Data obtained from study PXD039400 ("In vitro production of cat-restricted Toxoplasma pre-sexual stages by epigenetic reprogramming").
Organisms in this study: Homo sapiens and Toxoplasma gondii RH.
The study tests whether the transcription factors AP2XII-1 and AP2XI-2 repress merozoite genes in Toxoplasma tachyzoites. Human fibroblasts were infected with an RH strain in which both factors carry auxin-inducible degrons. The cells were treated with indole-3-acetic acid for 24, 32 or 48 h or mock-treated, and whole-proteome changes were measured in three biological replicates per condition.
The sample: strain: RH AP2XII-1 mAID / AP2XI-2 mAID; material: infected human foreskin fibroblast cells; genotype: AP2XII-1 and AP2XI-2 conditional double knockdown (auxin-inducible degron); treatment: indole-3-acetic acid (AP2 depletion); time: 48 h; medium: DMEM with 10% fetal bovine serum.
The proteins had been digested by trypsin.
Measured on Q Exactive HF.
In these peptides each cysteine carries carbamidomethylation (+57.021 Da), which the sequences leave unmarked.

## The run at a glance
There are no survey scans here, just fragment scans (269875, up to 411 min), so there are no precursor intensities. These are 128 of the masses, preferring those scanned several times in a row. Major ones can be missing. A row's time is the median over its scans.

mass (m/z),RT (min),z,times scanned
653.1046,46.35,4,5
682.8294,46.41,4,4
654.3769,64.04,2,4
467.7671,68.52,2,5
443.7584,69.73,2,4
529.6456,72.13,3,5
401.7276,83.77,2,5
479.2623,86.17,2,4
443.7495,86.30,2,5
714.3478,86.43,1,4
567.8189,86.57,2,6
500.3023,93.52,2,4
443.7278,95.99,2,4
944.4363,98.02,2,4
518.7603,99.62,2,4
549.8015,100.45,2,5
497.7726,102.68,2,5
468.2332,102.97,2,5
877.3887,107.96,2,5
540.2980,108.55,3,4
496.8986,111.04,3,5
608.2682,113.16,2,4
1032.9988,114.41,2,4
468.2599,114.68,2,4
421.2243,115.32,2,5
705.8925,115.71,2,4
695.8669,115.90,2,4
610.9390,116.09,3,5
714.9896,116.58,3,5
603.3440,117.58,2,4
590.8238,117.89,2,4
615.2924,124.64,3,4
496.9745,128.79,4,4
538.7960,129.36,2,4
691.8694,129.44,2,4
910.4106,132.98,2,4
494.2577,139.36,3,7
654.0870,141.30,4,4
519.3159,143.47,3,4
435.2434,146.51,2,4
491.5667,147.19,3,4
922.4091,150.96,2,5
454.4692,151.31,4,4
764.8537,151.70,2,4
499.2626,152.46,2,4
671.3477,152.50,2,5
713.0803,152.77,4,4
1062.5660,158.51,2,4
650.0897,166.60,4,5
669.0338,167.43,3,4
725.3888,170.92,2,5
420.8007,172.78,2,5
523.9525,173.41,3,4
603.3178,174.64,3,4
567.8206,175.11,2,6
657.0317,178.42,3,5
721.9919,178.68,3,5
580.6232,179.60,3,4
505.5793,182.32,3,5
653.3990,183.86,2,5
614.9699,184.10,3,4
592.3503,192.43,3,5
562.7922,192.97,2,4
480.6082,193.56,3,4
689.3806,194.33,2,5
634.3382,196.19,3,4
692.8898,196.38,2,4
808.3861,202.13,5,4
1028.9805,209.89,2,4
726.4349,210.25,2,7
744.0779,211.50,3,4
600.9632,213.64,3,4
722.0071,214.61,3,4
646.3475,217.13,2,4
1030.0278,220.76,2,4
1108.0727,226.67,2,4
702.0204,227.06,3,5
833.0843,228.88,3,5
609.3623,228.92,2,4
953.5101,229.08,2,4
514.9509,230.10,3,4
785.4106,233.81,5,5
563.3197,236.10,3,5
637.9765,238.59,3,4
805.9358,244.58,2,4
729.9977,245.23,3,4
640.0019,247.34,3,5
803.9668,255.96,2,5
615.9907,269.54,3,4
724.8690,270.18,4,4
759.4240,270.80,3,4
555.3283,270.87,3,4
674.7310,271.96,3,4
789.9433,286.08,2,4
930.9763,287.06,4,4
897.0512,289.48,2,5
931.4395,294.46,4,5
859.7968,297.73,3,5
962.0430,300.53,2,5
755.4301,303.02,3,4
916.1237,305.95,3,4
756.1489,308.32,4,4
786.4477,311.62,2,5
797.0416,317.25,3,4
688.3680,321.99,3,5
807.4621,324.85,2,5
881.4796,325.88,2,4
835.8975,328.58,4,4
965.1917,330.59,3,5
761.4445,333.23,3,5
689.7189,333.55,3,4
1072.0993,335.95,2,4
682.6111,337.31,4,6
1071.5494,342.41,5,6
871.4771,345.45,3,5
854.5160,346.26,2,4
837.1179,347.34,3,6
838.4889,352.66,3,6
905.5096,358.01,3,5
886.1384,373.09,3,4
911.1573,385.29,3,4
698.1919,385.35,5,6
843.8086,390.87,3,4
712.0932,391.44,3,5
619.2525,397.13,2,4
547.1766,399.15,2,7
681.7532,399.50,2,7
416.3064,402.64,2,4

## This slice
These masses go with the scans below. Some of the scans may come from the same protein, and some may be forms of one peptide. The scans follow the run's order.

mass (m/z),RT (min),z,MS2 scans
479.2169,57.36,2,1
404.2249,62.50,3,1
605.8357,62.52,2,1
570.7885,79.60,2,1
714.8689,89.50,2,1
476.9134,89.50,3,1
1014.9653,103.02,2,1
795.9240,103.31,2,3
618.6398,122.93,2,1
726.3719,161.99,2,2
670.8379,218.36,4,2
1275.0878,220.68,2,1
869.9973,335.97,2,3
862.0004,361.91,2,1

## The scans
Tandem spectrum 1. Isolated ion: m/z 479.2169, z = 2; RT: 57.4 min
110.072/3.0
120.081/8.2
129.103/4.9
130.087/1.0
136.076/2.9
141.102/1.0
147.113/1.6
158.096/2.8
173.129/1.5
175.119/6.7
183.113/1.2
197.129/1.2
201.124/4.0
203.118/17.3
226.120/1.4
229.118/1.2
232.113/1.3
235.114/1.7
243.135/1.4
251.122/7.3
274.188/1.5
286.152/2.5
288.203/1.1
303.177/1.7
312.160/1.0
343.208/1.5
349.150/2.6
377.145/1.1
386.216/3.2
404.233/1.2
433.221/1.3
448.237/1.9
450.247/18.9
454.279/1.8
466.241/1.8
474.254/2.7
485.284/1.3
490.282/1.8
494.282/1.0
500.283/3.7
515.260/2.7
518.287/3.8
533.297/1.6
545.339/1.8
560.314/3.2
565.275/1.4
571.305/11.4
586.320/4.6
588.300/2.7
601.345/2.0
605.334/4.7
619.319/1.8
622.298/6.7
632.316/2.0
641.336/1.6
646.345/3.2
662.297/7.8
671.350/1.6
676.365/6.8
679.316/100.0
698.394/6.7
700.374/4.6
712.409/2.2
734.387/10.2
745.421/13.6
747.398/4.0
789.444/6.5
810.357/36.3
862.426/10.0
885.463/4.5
Fragment matches:
175.119	y(1)
303.177	y(2)
450.247	y(3)
565.275	y(4)
622.298	y(5)
679.316	y(6)
810.357	y(7)
286.152	y(2)-NH3
433.221	y(3)-NH3
662.297	y(6)-NH3
251.122	a(2)
377.145	int GGDF
120.081	immonium F
Ranked matches:
1. FMGGDFQR, secure
From: DEAD/DEAH box helicase domain-containing protein (TGVEG_294350, B9PYA4, Toxoplasma gondii)

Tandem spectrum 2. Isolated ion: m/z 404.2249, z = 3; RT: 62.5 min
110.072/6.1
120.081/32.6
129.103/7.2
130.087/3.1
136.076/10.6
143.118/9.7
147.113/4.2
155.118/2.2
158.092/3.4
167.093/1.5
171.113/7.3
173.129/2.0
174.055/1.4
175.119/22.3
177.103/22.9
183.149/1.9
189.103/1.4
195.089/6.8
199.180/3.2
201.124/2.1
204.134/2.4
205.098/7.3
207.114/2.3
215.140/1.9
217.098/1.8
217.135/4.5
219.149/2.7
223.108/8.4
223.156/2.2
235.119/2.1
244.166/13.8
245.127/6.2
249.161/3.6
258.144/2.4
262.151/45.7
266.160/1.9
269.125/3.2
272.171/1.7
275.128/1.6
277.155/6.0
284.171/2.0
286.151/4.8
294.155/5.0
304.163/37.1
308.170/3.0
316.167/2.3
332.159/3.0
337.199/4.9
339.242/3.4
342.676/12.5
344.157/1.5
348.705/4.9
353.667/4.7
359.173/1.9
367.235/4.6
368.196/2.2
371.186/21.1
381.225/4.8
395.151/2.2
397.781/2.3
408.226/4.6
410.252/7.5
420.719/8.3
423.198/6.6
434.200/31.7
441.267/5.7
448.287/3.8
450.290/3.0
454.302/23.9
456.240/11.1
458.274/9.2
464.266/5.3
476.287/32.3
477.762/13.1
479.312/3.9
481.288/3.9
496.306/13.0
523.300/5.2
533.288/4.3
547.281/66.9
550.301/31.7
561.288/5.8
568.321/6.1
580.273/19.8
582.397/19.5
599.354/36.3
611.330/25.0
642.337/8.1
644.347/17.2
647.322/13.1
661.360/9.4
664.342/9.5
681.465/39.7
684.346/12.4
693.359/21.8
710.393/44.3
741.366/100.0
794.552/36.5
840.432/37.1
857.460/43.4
Fragment matches:
175.119	y(1)
304.163	y(2)
550.301	y(4)
664.342	y(5)
368.196	y(6)²⁺
476.287	b(4)
661.360	b(6)
158.092	y(1)-NH3
286.151	y(2)-H2O
647.322	y(5)-NH3
458.274	b(4)-H2O
644.347	b(6)-NH3
120.081	immonium F
136.076	immonium Y
Ranked matches:
1. KYLAANFVER, probable
From: DEAD/DEAH box helicase domain-containing protein (TGVEG_294350, B9PYA4, Toxoplasma gondii)

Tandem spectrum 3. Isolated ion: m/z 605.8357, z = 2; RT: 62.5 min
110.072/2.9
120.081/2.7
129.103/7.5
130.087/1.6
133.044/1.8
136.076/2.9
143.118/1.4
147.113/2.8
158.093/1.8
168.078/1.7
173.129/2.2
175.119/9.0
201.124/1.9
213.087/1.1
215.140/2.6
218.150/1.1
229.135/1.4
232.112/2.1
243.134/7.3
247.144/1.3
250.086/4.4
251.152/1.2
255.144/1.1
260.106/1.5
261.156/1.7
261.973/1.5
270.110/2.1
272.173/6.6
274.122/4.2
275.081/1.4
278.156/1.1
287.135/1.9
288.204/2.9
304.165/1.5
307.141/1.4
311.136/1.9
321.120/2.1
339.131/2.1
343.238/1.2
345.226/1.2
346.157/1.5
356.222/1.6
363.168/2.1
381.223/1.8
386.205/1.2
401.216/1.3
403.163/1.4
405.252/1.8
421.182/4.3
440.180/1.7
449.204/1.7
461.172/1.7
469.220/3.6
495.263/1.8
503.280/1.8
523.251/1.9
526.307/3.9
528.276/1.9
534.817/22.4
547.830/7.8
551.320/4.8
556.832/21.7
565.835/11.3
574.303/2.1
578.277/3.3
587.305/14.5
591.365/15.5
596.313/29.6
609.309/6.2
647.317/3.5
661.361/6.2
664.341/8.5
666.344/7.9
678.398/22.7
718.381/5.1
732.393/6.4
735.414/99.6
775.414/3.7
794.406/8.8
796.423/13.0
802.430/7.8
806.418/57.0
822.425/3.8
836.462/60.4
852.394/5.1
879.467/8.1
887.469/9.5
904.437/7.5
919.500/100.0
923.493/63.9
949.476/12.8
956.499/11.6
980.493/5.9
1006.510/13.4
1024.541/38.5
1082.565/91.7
Same neutral mass as scan 2, at another charge and at about the same time. Shared peaks include scan 2's b(6), y(1), y(2) and y(5).
Fragment matches:
175.119	y(1)
304.165	y(2)
664.341	y(5)
806.418	y(7)
919.500	y(8)
1082.565	y(9)
405.252	b(3)
661.361	b(6)
158.093	y(1)-NH3
287.135	y(2)-NH3
386.205	y(3)-NH3
647.317	y(5)-NH3
120.081	immonium F
136.076	immonium Y
Ranked matches:
1. KYLAANFVER, secure
From: DEAD/DEAH box helicase domain-containing protein (TGVEG_294350, B9PYA4, Toxoplasma gondii)

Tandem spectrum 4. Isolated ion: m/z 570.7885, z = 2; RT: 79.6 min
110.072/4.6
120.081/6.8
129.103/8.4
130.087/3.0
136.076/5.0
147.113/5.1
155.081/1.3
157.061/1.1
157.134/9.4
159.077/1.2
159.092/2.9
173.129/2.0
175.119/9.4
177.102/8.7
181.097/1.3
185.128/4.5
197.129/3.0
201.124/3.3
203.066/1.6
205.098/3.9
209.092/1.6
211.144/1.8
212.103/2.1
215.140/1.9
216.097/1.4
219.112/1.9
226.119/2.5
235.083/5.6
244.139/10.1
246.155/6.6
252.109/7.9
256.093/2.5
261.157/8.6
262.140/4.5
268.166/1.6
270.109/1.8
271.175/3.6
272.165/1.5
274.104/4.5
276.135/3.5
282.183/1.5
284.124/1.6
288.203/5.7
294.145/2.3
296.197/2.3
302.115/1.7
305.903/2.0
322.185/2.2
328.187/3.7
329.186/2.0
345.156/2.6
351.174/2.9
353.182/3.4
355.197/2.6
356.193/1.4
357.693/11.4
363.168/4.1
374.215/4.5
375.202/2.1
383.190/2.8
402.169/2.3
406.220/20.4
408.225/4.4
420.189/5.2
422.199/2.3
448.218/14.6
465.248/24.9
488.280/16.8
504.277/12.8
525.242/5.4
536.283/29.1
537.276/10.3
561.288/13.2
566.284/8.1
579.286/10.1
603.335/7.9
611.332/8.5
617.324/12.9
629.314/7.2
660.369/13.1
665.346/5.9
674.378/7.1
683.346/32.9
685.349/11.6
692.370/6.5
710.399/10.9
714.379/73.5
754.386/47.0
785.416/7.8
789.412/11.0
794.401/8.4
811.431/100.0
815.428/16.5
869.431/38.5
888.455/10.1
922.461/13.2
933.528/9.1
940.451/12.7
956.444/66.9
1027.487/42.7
Fragment matches:
147.113	y(1)
261.157	y(2)
408.225	y(3)
465.248	y(4)
536.283	y(5)
683.346	y(6)
754.386	y(7)
869.431	y(8)
956.444	y(9)
1027.487	y(10)
185.128	b(2)
272.165	b(3)
129.103	y(1)-H2O
130.087	y(1)-NH3
448.218	y(4)-NH3
157.134	a(2)
256.093	int ASD-H2O
274.104	int ASD
276.135	int FAG
120.081	immonium F
Ranked matches:
1. LASDAFAGFNK, secure
From: DEAD/DEAH box helicase domain-containing protein (TGVEG_294350, B9PYA4, Toxoplasma gondii)

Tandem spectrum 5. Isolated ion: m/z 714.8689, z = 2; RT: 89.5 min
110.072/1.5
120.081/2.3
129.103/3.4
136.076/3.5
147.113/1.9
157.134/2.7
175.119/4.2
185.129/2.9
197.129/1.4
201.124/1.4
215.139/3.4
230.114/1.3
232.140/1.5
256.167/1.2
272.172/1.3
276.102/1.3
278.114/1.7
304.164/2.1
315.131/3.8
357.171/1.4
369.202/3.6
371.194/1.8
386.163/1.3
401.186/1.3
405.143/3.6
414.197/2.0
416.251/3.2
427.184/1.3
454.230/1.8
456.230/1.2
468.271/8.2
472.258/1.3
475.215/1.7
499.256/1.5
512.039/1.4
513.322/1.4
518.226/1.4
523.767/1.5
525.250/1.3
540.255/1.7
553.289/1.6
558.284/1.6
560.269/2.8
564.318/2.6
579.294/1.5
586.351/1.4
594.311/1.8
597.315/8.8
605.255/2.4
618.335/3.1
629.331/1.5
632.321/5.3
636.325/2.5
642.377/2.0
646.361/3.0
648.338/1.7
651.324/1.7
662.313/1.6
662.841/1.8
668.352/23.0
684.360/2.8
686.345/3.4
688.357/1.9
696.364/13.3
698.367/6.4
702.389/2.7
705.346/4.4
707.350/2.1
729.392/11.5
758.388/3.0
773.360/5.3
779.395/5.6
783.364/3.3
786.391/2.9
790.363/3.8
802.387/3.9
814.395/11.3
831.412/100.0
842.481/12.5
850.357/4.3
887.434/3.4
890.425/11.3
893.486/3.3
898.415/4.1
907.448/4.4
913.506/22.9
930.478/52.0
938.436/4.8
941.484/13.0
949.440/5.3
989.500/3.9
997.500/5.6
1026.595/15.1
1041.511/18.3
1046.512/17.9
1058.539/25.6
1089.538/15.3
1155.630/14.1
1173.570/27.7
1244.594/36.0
Fragment matches:
175.119	y(1)
232.140	y(2)
369.202	y(3)
468.271	y(4)
597.315	y(5)
668.352	y(6)
831.412	y(7)
930.478	y(8)
1058.539	y(9)
1173.570	y(10)
1244.594	y(11)
185.129	b(2)
256.167	b(3)
371.194	b(4)
499.256	b(5)
579.294	y(5)-H2O
651.324	y(6)-NH3
1041.511	y(9)-NH3
814.395	b(8)-H2O
157.134	a(2)
315.131	int ADQ
414.197	int ADQV
110.072	immonium H
136.076	immonium Y
Ranked matches:
1. ALADQVYAEVHGR, secure
From: DEAD/DEAH box helicase domain-containing protein (TGVEG_294350, B9PYA4, Toxoplasma gondii)

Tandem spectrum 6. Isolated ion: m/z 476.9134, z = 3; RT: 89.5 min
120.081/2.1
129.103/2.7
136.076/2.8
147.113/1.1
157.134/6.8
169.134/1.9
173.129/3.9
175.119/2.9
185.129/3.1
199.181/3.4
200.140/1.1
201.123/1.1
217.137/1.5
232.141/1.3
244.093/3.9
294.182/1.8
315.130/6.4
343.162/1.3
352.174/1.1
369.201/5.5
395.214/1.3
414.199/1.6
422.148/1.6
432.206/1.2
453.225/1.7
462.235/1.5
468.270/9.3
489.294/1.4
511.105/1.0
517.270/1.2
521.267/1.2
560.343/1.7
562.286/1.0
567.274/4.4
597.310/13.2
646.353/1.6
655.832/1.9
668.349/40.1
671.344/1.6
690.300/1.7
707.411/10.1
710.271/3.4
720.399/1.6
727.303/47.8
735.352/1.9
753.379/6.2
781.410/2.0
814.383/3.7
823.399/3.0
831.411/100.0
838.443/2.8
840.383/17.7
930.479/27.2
Same neutral mass as scan 5, at another charge and at about the same time. Shared peaks include that scan's y(1), y(2), y(3), y(4), y(5), y(6), y(7) and y(8).
Fragment matches:
175.119	y(1)
232.141	y(2)
369.201	y(3)
468.270	y(4)
597.310	y(5)
668.349	y(6)
831.411	y(7)
930.479	y(8)
185.129	b(2)
352.174	y(3)-NH3
814.383	y(7)-NH3
157.134	a(2)
244.093	int DQ
315.130	int ADQ
343.162	int DQV
414.199	int ADQV
462.235	int QVYA
136.076	immonium Y
Ranked matches:
1. ALADQVYAEVHGR, secure
From: DEAD/DEAH box helicase domain-containing protein (TGVEG_294350, B9PYA4, Toxoplasma gondii)

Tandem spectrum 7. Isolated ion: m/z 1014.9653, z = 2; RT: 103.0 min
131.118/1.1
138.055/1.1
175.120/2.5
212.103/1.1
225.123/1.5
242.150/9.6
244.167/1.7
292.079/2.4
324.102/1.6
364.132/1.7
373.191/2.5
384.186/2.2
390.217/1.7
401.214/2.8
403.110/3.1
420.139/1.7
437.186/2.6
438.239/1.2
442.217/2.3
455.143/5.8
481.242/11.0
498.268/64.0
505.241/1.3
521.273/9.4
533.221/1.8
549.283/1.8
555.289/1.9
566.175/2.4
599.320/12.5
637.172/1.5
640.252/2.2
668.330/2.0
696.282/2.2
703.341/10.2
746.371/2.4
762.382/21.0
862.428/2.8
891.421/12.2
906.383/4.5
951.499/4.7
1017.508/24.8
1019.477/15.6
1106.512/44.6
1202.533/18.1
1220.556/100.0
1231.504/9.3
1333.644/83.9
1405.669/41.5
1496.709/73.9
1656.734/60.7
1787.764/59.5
Fragment matches:
175.120	y(1)
401.214	y(3)
498.268	y(4)
599.320	y(5)
762.382	y(6)
891.421	y(7)
1019.477	y(8)
1106.512	y(9)
1220.556	y(10)
1333.644	y(11)
1496.709	y(12)
1656.734	y(13)
1787.764	y(14)
242.150	b(2)
373.191	b(3)
533.221	b(4)
696.282	b(5)
384.186	y(3)-NH3
481.242	y(4)-NH3
1202.533	y(10)-H2O
225.123	b(2)-NH3
906.383	b(7)-NH3
292.079	int MC
324.102	int CY
420.139	int QMC
437.186	int CYL
455.143	int MCY
Ranked matches:
1. LQMCYLNSQEYTPPER, secure
From: DEAD/DEAH box helicase domain-containing protein (TGVEG_294350, B9PYA4, Toxoplasma gondii)

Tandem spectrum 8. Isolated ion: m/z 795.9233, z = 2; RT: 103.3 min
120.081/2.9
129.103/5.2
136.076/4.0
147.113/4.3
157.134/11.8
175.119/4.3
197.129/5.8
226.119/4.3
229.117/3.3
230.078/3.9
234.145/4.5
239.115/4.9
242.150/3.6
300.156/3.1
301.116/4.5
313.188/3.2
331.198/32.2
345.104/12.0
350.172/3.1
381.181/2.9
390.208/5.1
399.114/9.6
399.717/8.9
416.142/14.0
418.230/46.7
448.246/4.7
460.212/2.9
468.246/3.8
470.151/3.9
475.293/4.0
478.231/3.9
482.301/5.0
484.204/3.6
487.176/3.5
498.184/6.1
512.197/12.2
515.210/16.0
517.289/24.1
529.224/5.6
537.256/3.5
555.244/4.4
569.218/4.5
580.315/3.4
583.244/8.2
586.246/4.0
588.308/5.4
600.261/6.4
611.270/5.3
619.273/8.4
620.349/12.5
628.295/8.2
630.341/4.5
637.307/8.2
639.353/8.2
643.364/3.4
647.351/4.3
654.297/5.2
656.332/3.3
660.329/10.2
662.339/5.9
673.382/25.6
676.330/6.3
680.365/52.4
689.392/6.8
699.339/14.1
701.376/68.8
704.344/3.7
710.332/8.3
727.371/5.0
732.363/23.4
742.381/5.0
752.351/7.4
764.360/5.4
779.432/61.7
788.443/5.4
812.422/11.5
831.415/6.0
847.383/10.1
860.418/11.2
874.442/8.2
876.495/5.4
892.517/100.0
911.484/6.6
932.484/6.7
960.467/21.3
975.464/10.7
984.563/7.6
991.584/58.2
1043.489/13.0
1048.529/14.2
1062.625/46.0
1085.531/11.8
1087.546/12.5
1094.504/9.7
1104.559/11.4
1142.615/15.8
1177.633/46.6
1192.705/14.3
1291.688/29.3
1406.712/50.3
Fragment matches:
147.113	y(1)
234.145	y(2)
331.198	y(3)
418.230	y(4)
517.289	y(5)
680.365	y(6)
779.432	y(7)
892.517	y(8)
991.584	y(9)
1062.625	y(10)
1177.633	y(11)
1291.688	y(12)
1406.712	y(13)
300.156	b(3)
529.224	b(5)
600.261	b(6)
699.339	b(7)
812.422	b(8)
911.484	b(9)
129.103	y(1)-H2O
313.188	y(3)-H2O
662.339	y(6)-H2O
580.315	y(11)-H2O²⁺
512.197	b(5)-NH3
583.244	b(6)-NH3
157.134	a(2)
229.117	int ID
230.078	int DN
301.116	int NDA
345.104	int DND
350.172	int YVS
416.142	int DNDA
475.293	int VIVY
136.076	immonium Y
Ranked matches:
1. AIDNDAVIVYVSPSK, secure
From: DEAD/DEAH box helicase domain-containing protein (TGVEG_294350, B9PYA4, Toxoplasma gondii)

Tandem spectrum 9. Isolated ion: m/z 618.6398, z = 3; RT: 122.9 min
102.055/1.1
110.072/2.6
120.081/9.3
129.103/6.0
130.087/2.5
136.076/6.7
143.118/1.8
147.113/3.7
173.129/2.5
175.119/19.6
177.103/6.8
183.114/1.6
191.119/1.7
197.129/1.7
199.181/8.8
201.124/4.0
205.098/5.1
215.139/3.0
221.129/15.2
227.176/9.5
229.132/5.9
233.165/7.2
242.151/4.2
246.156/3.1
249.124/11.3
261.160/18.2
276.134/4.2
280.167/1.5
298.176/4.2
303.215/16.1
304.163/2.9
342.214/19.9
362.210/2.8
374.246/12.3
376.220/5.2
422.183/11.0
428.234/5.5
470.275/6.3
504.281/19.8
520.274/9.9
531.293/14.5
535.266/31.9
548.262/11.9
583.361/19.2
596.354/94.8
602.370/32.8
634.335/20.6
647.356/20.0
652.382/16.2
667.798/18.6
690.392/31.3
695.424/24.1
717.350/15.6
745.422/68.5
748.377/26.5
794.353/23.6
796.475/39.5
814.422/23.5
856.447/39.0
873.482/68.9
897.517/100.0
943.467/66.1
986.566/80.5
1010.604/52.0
Fragment matches:
175.119	y(1)
422.183	y(3)
535.266	y(4)
634.335	y(5)
748.377	y(6)
470.275	b(4)
583.361	b(5)
814.422	b(7)
943.467	b(8)
191.119	b(3)-H2O²⁺
102.055	immonium E
136.076	immonium Y
Ranked matches:
1. RLEALCAEYNVLSCR, secure
From: DEAD/DEAH box helicase domain-containing protein (TGVEG_294350, B9PYA4, Toxoplasma gondii)
Apparently also in the isolation window: ILITTVPPNLR (2+), giving b(2) 227.176, y(5) 596.354, y(6) 695.424, y(7) 796.475, y(8) 897.517, y(9) 1010.604

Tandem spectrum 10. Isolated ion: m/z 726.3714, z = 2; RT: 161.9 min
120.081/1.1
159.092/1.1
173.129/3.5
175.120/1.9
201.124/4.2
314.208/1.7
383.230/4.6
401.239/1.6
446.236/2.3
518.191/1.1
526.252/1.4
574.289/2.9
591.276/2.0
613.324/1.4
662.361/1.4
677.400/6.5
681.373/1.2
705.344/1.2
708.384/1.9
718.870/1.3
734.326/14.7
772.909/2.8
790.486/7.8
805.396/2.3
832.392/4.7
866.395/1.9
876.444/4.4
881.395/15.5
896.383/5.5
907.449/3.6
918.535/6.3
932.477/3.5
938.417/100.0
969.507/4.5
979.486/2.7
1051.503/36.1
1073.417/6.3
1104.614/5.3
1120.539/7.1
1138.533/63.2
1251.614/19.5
Fragment matches:
175.120	y(1)
446.236	y(4)
574.289	y(5)
734.326	y(6)
881.395	y(7)
938.417	y(8)
1051.503	y(9)
526.252	y(9)²⁺
1138.533	y(10)
1251.614	y(11)
201.124	b(2)
314.208	b(3)
401.239	b(4)
383.230	b(4)-H2O
173.129	a(2)
120.081	immonium F
Ranked matches:
1. SLLSLGFCQAAER, secure
From: DEAD/DEAH box helicase domain-containing protein (TGVEG_294350, B9PYA4, Toxoplasma gondii)

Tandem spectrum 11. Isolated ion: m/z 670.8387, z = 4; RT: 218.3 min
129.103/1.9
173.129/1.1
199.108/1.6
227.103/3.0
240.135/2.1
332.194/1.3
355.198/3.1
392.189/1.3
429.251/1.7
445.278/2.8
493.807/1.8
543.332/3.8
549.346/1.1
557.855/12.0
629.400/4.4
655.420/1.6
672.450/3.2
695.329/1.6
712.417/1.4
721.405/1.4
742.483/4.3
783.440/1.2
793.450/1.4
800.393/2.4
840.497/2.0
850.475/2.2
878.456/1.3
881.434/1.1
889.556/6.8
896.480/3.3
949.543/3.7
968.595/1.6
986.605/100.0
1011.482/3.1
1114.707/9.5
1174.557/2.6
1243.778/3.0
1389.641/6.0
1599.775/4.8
Fragment matches:
543.332	y(4)
896.480	y(7)
1011.482	y(8)
1174.557	y(9)
392.189	y(9)³⁺
1389.641	y(12)
695.329	y(12)²⁺
1599.775	y(14)
800.393	y(14)²⁺
129.103	y(1)-H2O
429.251	y(3)-NH3
878.456	y(7)-H2O
173.129	a(2)
Ranked matches:
1. SLCPYPLHLPISGAYDESHPWIK, probable
From: DEAD/DEAH box helicase domain-containing protein (TGVEG_294350, B9PYA4, Toxoplasma gondii)

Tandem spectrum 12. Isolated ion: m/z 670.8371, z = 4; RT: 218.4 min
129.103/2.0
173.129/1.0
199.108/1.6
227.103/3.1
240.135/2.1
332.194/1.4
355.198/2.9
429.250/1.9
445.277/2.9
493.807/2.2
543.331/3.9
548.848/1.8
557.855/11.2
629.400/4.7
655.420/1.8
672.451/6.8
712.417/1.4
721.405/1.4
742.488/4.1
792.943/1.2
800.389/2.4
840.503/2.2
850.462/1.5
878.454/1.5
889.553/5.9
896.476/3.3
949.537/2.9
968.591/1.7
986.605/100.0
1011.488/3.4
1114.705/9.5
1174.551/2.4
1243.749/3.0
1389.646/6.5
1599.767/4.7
Same precursor as scan 11 and at about the same time. Shared peaks include that scan's y(4), y(7), y(8), y(9), y(12), y(14) and y(14)²⁺.
Fragment matches:
543.331	y(4)
896.476	y(7)
1011.488	y(8)
1174.551	y(9)
1389.646	y(12)
1599.767	y(14)
800.389	y(14)²⁺
129.103	y(1)-H2O
429.250	y(3)-NH3
878.454	y(7)-H2O
173.129	a(2)
Ranked matches:
1. SLCPYPLHLPISGAYDESHPWIK, probable
From: DEAD/DEAH box helicase domain-containing protein (TGVEG_294350, B9PYA4, Toxoplasma gondii)

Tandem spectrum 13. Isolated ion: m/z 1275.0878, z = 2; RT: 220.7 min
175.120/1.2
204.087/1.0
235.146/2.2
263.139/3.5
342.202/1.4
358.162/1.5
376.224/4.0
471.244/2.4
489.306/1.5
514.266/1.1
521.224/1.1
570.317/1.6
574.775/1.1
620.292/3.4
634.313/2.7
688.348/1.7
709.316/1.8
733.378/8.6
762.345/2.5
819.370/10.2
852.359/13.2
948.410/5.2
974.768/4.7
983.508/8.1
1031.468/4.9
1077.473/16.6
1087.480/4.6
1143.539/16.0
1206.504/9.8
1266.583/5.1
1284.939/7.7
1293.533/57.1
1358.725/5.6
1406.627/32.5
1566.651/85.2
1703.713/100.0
Fragment matches:
175.120	y(1)
762.345	y(6)
819.370	y(7)
948.410	y(8)
1077.473	y(9)
1206.504	y(10)
1293.533	y(11)
1406.627	y(12)
1566.651	y(13)
1703.713	y(14)
852.359	y(14)²⁺
1087.480	y(18)²⁺
263.139	b(2)
376.224	b(3)
489.306	b(4)
733.378	b(6)
983.508	b(8)
1143.539	b(9)
235.146	a(2)
1266.583	p-NH3²⁺
342.202	int ILD
358.162	int LDE
471.244	int ILDE
Ranked matches:
1. YVILDEIHCISEEEGGSQWER, secure
From: DEAD/DEAH box helicase domain-containing protein (TGVEG_294350, B9PYA4, Toxoplasma gondii)

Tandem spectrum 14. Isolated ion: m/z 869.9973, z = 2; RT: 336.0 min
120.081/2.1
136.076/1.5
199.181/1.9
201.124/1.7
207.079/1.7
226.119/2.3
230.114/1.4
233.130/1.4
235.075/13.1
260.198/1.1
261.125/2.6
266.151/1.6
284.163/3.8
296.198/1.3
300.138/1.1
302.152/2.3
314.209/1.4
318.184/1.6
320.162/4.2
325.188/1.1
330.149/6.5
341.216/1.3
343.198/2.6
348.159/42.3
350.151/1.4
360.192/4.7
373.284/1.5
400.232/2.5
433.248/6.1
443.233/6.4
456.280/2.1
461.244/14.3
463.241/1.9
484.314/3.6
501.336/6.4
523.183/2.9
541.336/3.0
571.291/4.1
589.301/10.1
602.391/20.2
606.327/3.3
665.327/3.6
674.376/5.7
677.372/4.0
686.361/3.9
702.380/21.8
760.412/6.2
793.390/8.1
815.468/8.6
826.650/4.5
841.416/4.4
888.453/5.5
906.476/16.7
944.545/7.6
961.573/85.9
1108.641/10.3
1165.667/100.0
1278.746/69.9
Fragment matches:
260.198	y(2)
373.284	y(3)
501.336	y(4)
602.391	y(5)
961.573	y(8)
1108.641	y(9)
1165.667	y(10)
1278.746	y(11)
235.075	b(2)
348.159	b(3)
461.244	b(4)
484.314	y(4)-NH3
944.545	y(8)-NH3
284.163	b(3)-CH4SO
330.149	b(3)-H2O
443.233	b(4)-H2O
760.412	b(7)-H2O
207.079	a(2)
320.162	a(3)
433.248	a(4)
201.124	int SL
230.114	int TQ
233.130	int PY-CO
261.125	int PY
296.198	int SLI-H2O
302.152	int GFP
314.209	int SLI
318.184	int LGF
325.188	int TQL-H2O
343.198	int TQL
360.192	int PYV
456.280	int TQLL
589.301	int PYVTQ
702.380	int PYVTQL
120.081	immonium F
136.076	immonium Y
Ranked matches:
1. M[Oxidation]SLILGFPYVTQLLK, secure
From: DEAD/DEAH box helicase domain-containing protein (TGVEG_294350, B9PYA4, Toxoplasma gondii)

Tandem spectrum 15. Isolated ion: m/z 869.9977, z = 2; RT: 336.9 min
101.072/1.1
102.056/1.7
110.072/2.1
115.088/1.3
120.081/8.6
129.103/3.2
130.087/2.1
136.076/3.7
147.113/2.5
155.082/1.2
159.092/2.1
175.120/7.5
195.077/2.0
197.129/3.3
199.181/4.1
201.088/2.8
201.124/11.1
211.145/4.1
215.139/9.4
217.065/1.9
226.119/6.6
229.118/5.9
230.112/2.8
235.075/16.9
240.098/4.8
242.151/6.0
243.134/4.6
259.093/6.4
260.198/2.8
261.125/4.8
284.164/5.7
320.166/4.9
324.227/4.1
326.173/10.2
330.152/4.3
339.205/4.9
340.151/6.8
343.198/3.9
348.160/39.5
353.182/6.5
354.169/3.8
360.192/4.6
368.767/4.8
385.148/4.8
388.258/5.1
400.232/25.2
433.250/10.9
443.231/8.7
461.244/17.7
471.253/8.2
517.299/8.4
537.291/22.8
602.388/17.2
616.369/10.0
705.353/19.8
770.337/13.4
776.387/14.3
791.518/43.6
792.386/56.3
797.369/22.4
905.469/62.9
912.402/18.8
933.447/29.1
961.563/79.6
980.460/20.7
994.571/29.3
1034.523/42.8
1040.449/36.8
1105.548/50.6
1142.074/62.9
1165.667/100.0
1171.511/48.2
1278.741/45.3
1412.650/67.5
Same precursor as scan 14. The peaks in common include scan 14's b(2), b(3), b(4), y(2), y(5), y(10) and y(11).
Fragment matches:
147.113	y(1)
260.198	y(2)
602.388	y(5)
1165.667	y(10)
1278.741	y(11)
235.075	b(2)
348.160	b(3)
461.244	b(4)
129.103	y(1)-H2O
130.087	y(1)-NH3
217.065	b(2)-H2O
330.152	b(3)-H2O
443.231	b(4)-H2O
320.166	a(3)
433.250	a(4)
343.198	int TQL
360.192	int PYV
101.072	immonium Q
120.081	immonium F
136.076	immonium Y
Ranked matches:
1. M[Oxidation]SLILGFPYVTQLLK, secure
From: DEAD/DEAH box helicase domain-containing protein (TGVEG_294350, B9PYA4, Toxoplasma gondii)

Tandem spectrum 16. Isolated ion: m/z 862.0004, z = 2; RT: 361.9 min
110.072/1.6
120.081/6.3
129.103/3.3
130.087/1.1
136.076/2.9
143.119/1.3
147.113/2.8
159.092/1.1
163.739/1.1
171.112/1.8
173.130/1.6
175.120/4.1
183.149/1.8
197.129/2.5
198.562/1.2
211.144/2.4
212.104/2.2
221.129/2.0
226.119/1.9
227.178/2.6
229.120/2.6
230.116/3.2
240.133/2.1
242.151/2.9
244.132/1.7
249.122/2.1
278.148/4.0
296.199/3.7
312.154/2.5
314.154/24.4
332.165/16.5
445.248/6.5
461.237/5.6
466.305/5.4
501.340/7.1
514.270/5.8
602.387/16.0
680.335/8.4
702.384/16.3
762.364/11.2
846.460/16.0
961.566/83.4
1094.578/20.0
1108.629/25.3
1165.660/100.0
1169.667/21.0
Against scan 14, this peptide measures about 15.99 Da lighter. Shared peaks include that scan's y(4), y(5), y(8), y(9) and y(10). Moved by the same mass: that scan's b(3) to 332.165, b(4) to 445.248.
Fragment matches:
147.113	y(1)
501.340	y(4)
602.387	y(5)
961.566	y(8)
1108.629	y(9)
1165.660	y(10)
332.165	b(3)
445.248	b(4)
129.103	y(1)-H2O
130.087	y(1)-NH3
314.154	b(3)-H2O
143.119	int LG-CO
171.112	int LG
227.178	int LI
242.151	int QL
461.237	int PYVT
702.384	int PYVTQL
120.081	immonium F
136.076	immonium Y
Ranked matches:
1. MSLILGFPYVTQLLK, secure
From: DEAD/DEAH box helicase domain-containing protein (TGVEG_294350, B9PYA4, Toxoplasma gondii)

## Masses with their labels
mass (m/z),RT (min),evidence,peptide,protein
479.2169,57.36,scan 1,FMGGDFQR,DEAD/DEAH box helicase domain-containing protein (B9PYA4)
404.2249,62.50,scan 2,KYLAANFVER,DEAD/DEAH box helicase domain-containing protein (B9PYA4)
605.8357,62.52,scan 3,KYLAANFVER,DEAD/DEAH box helicase domain-containing protein (B9PYA4)
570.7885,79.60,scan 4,LASDAFAGFNK,DEAD/DEAH box helicase domain-containing protein (B9PYA4)
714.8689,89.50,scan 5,ALADQVYAEVHGR,DEAD/DEAH box helicase domain-containing protein (B9PYA4)
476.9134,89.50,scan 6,ALADQVYAEVHGR,DEAD/DEAH box helicase domain-containing protein (B9PYA4)
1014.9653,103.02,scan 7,LQMCYLNSQEYTPPER,DEAD/DEAH box helicase domain-containing protein (B9PYA4)
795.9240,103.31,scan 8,AIDNDAVIVYVSPSK,DEAD/DEAH box helicase domain-containing protein (B9PYA4)
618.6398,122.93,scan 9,RLEALCAEYNVLSCR,DEAD/DEAH box helicase domain-containing protein (B9PYA4)
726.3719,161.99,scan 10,SLLSLGFCQAAER,DEAD/DEAH box helicase domain-containing protein (B9PYA4)
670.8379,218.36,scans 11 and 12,SLCPYPLHLPISGAYDESHPWIK,DEAD/DEAH box helicase domain-containing protein (B9PYA4)
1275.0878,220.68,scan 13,YVILDEIHCISEEEGGSQWER,DEAD/DEAH box helicase domain-containing protein (B9PYA4)
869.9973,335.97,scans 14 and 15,M[Oxidation]SLILGFPYVTQLLK,DEAD/DEAH box helicase domain-containing protein (B9PYA4)
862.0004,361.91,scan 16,MSLILGFPYVTQLLK,DEAD/DEAH box helicase domain-containing protein (B9PYA4)

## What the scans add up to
- Scans 1, 2, 3, 4, 5, 6, 7, 8, 9, 10, 11, 12, 13, 14, 15 and 16: 11 peptides of DEAD/DEAH box helicase domain-containing protein (TGVEG_294350, B9PYA4, Toxoplasma gondii). These scans cover residues 927-942, 980-1002, 1085-1099, 1135-1149, 1164-1174, 1219-1231, 1329-1336, 1400-1427, 1440-1449 and 1486-1506 of its 2434 residues.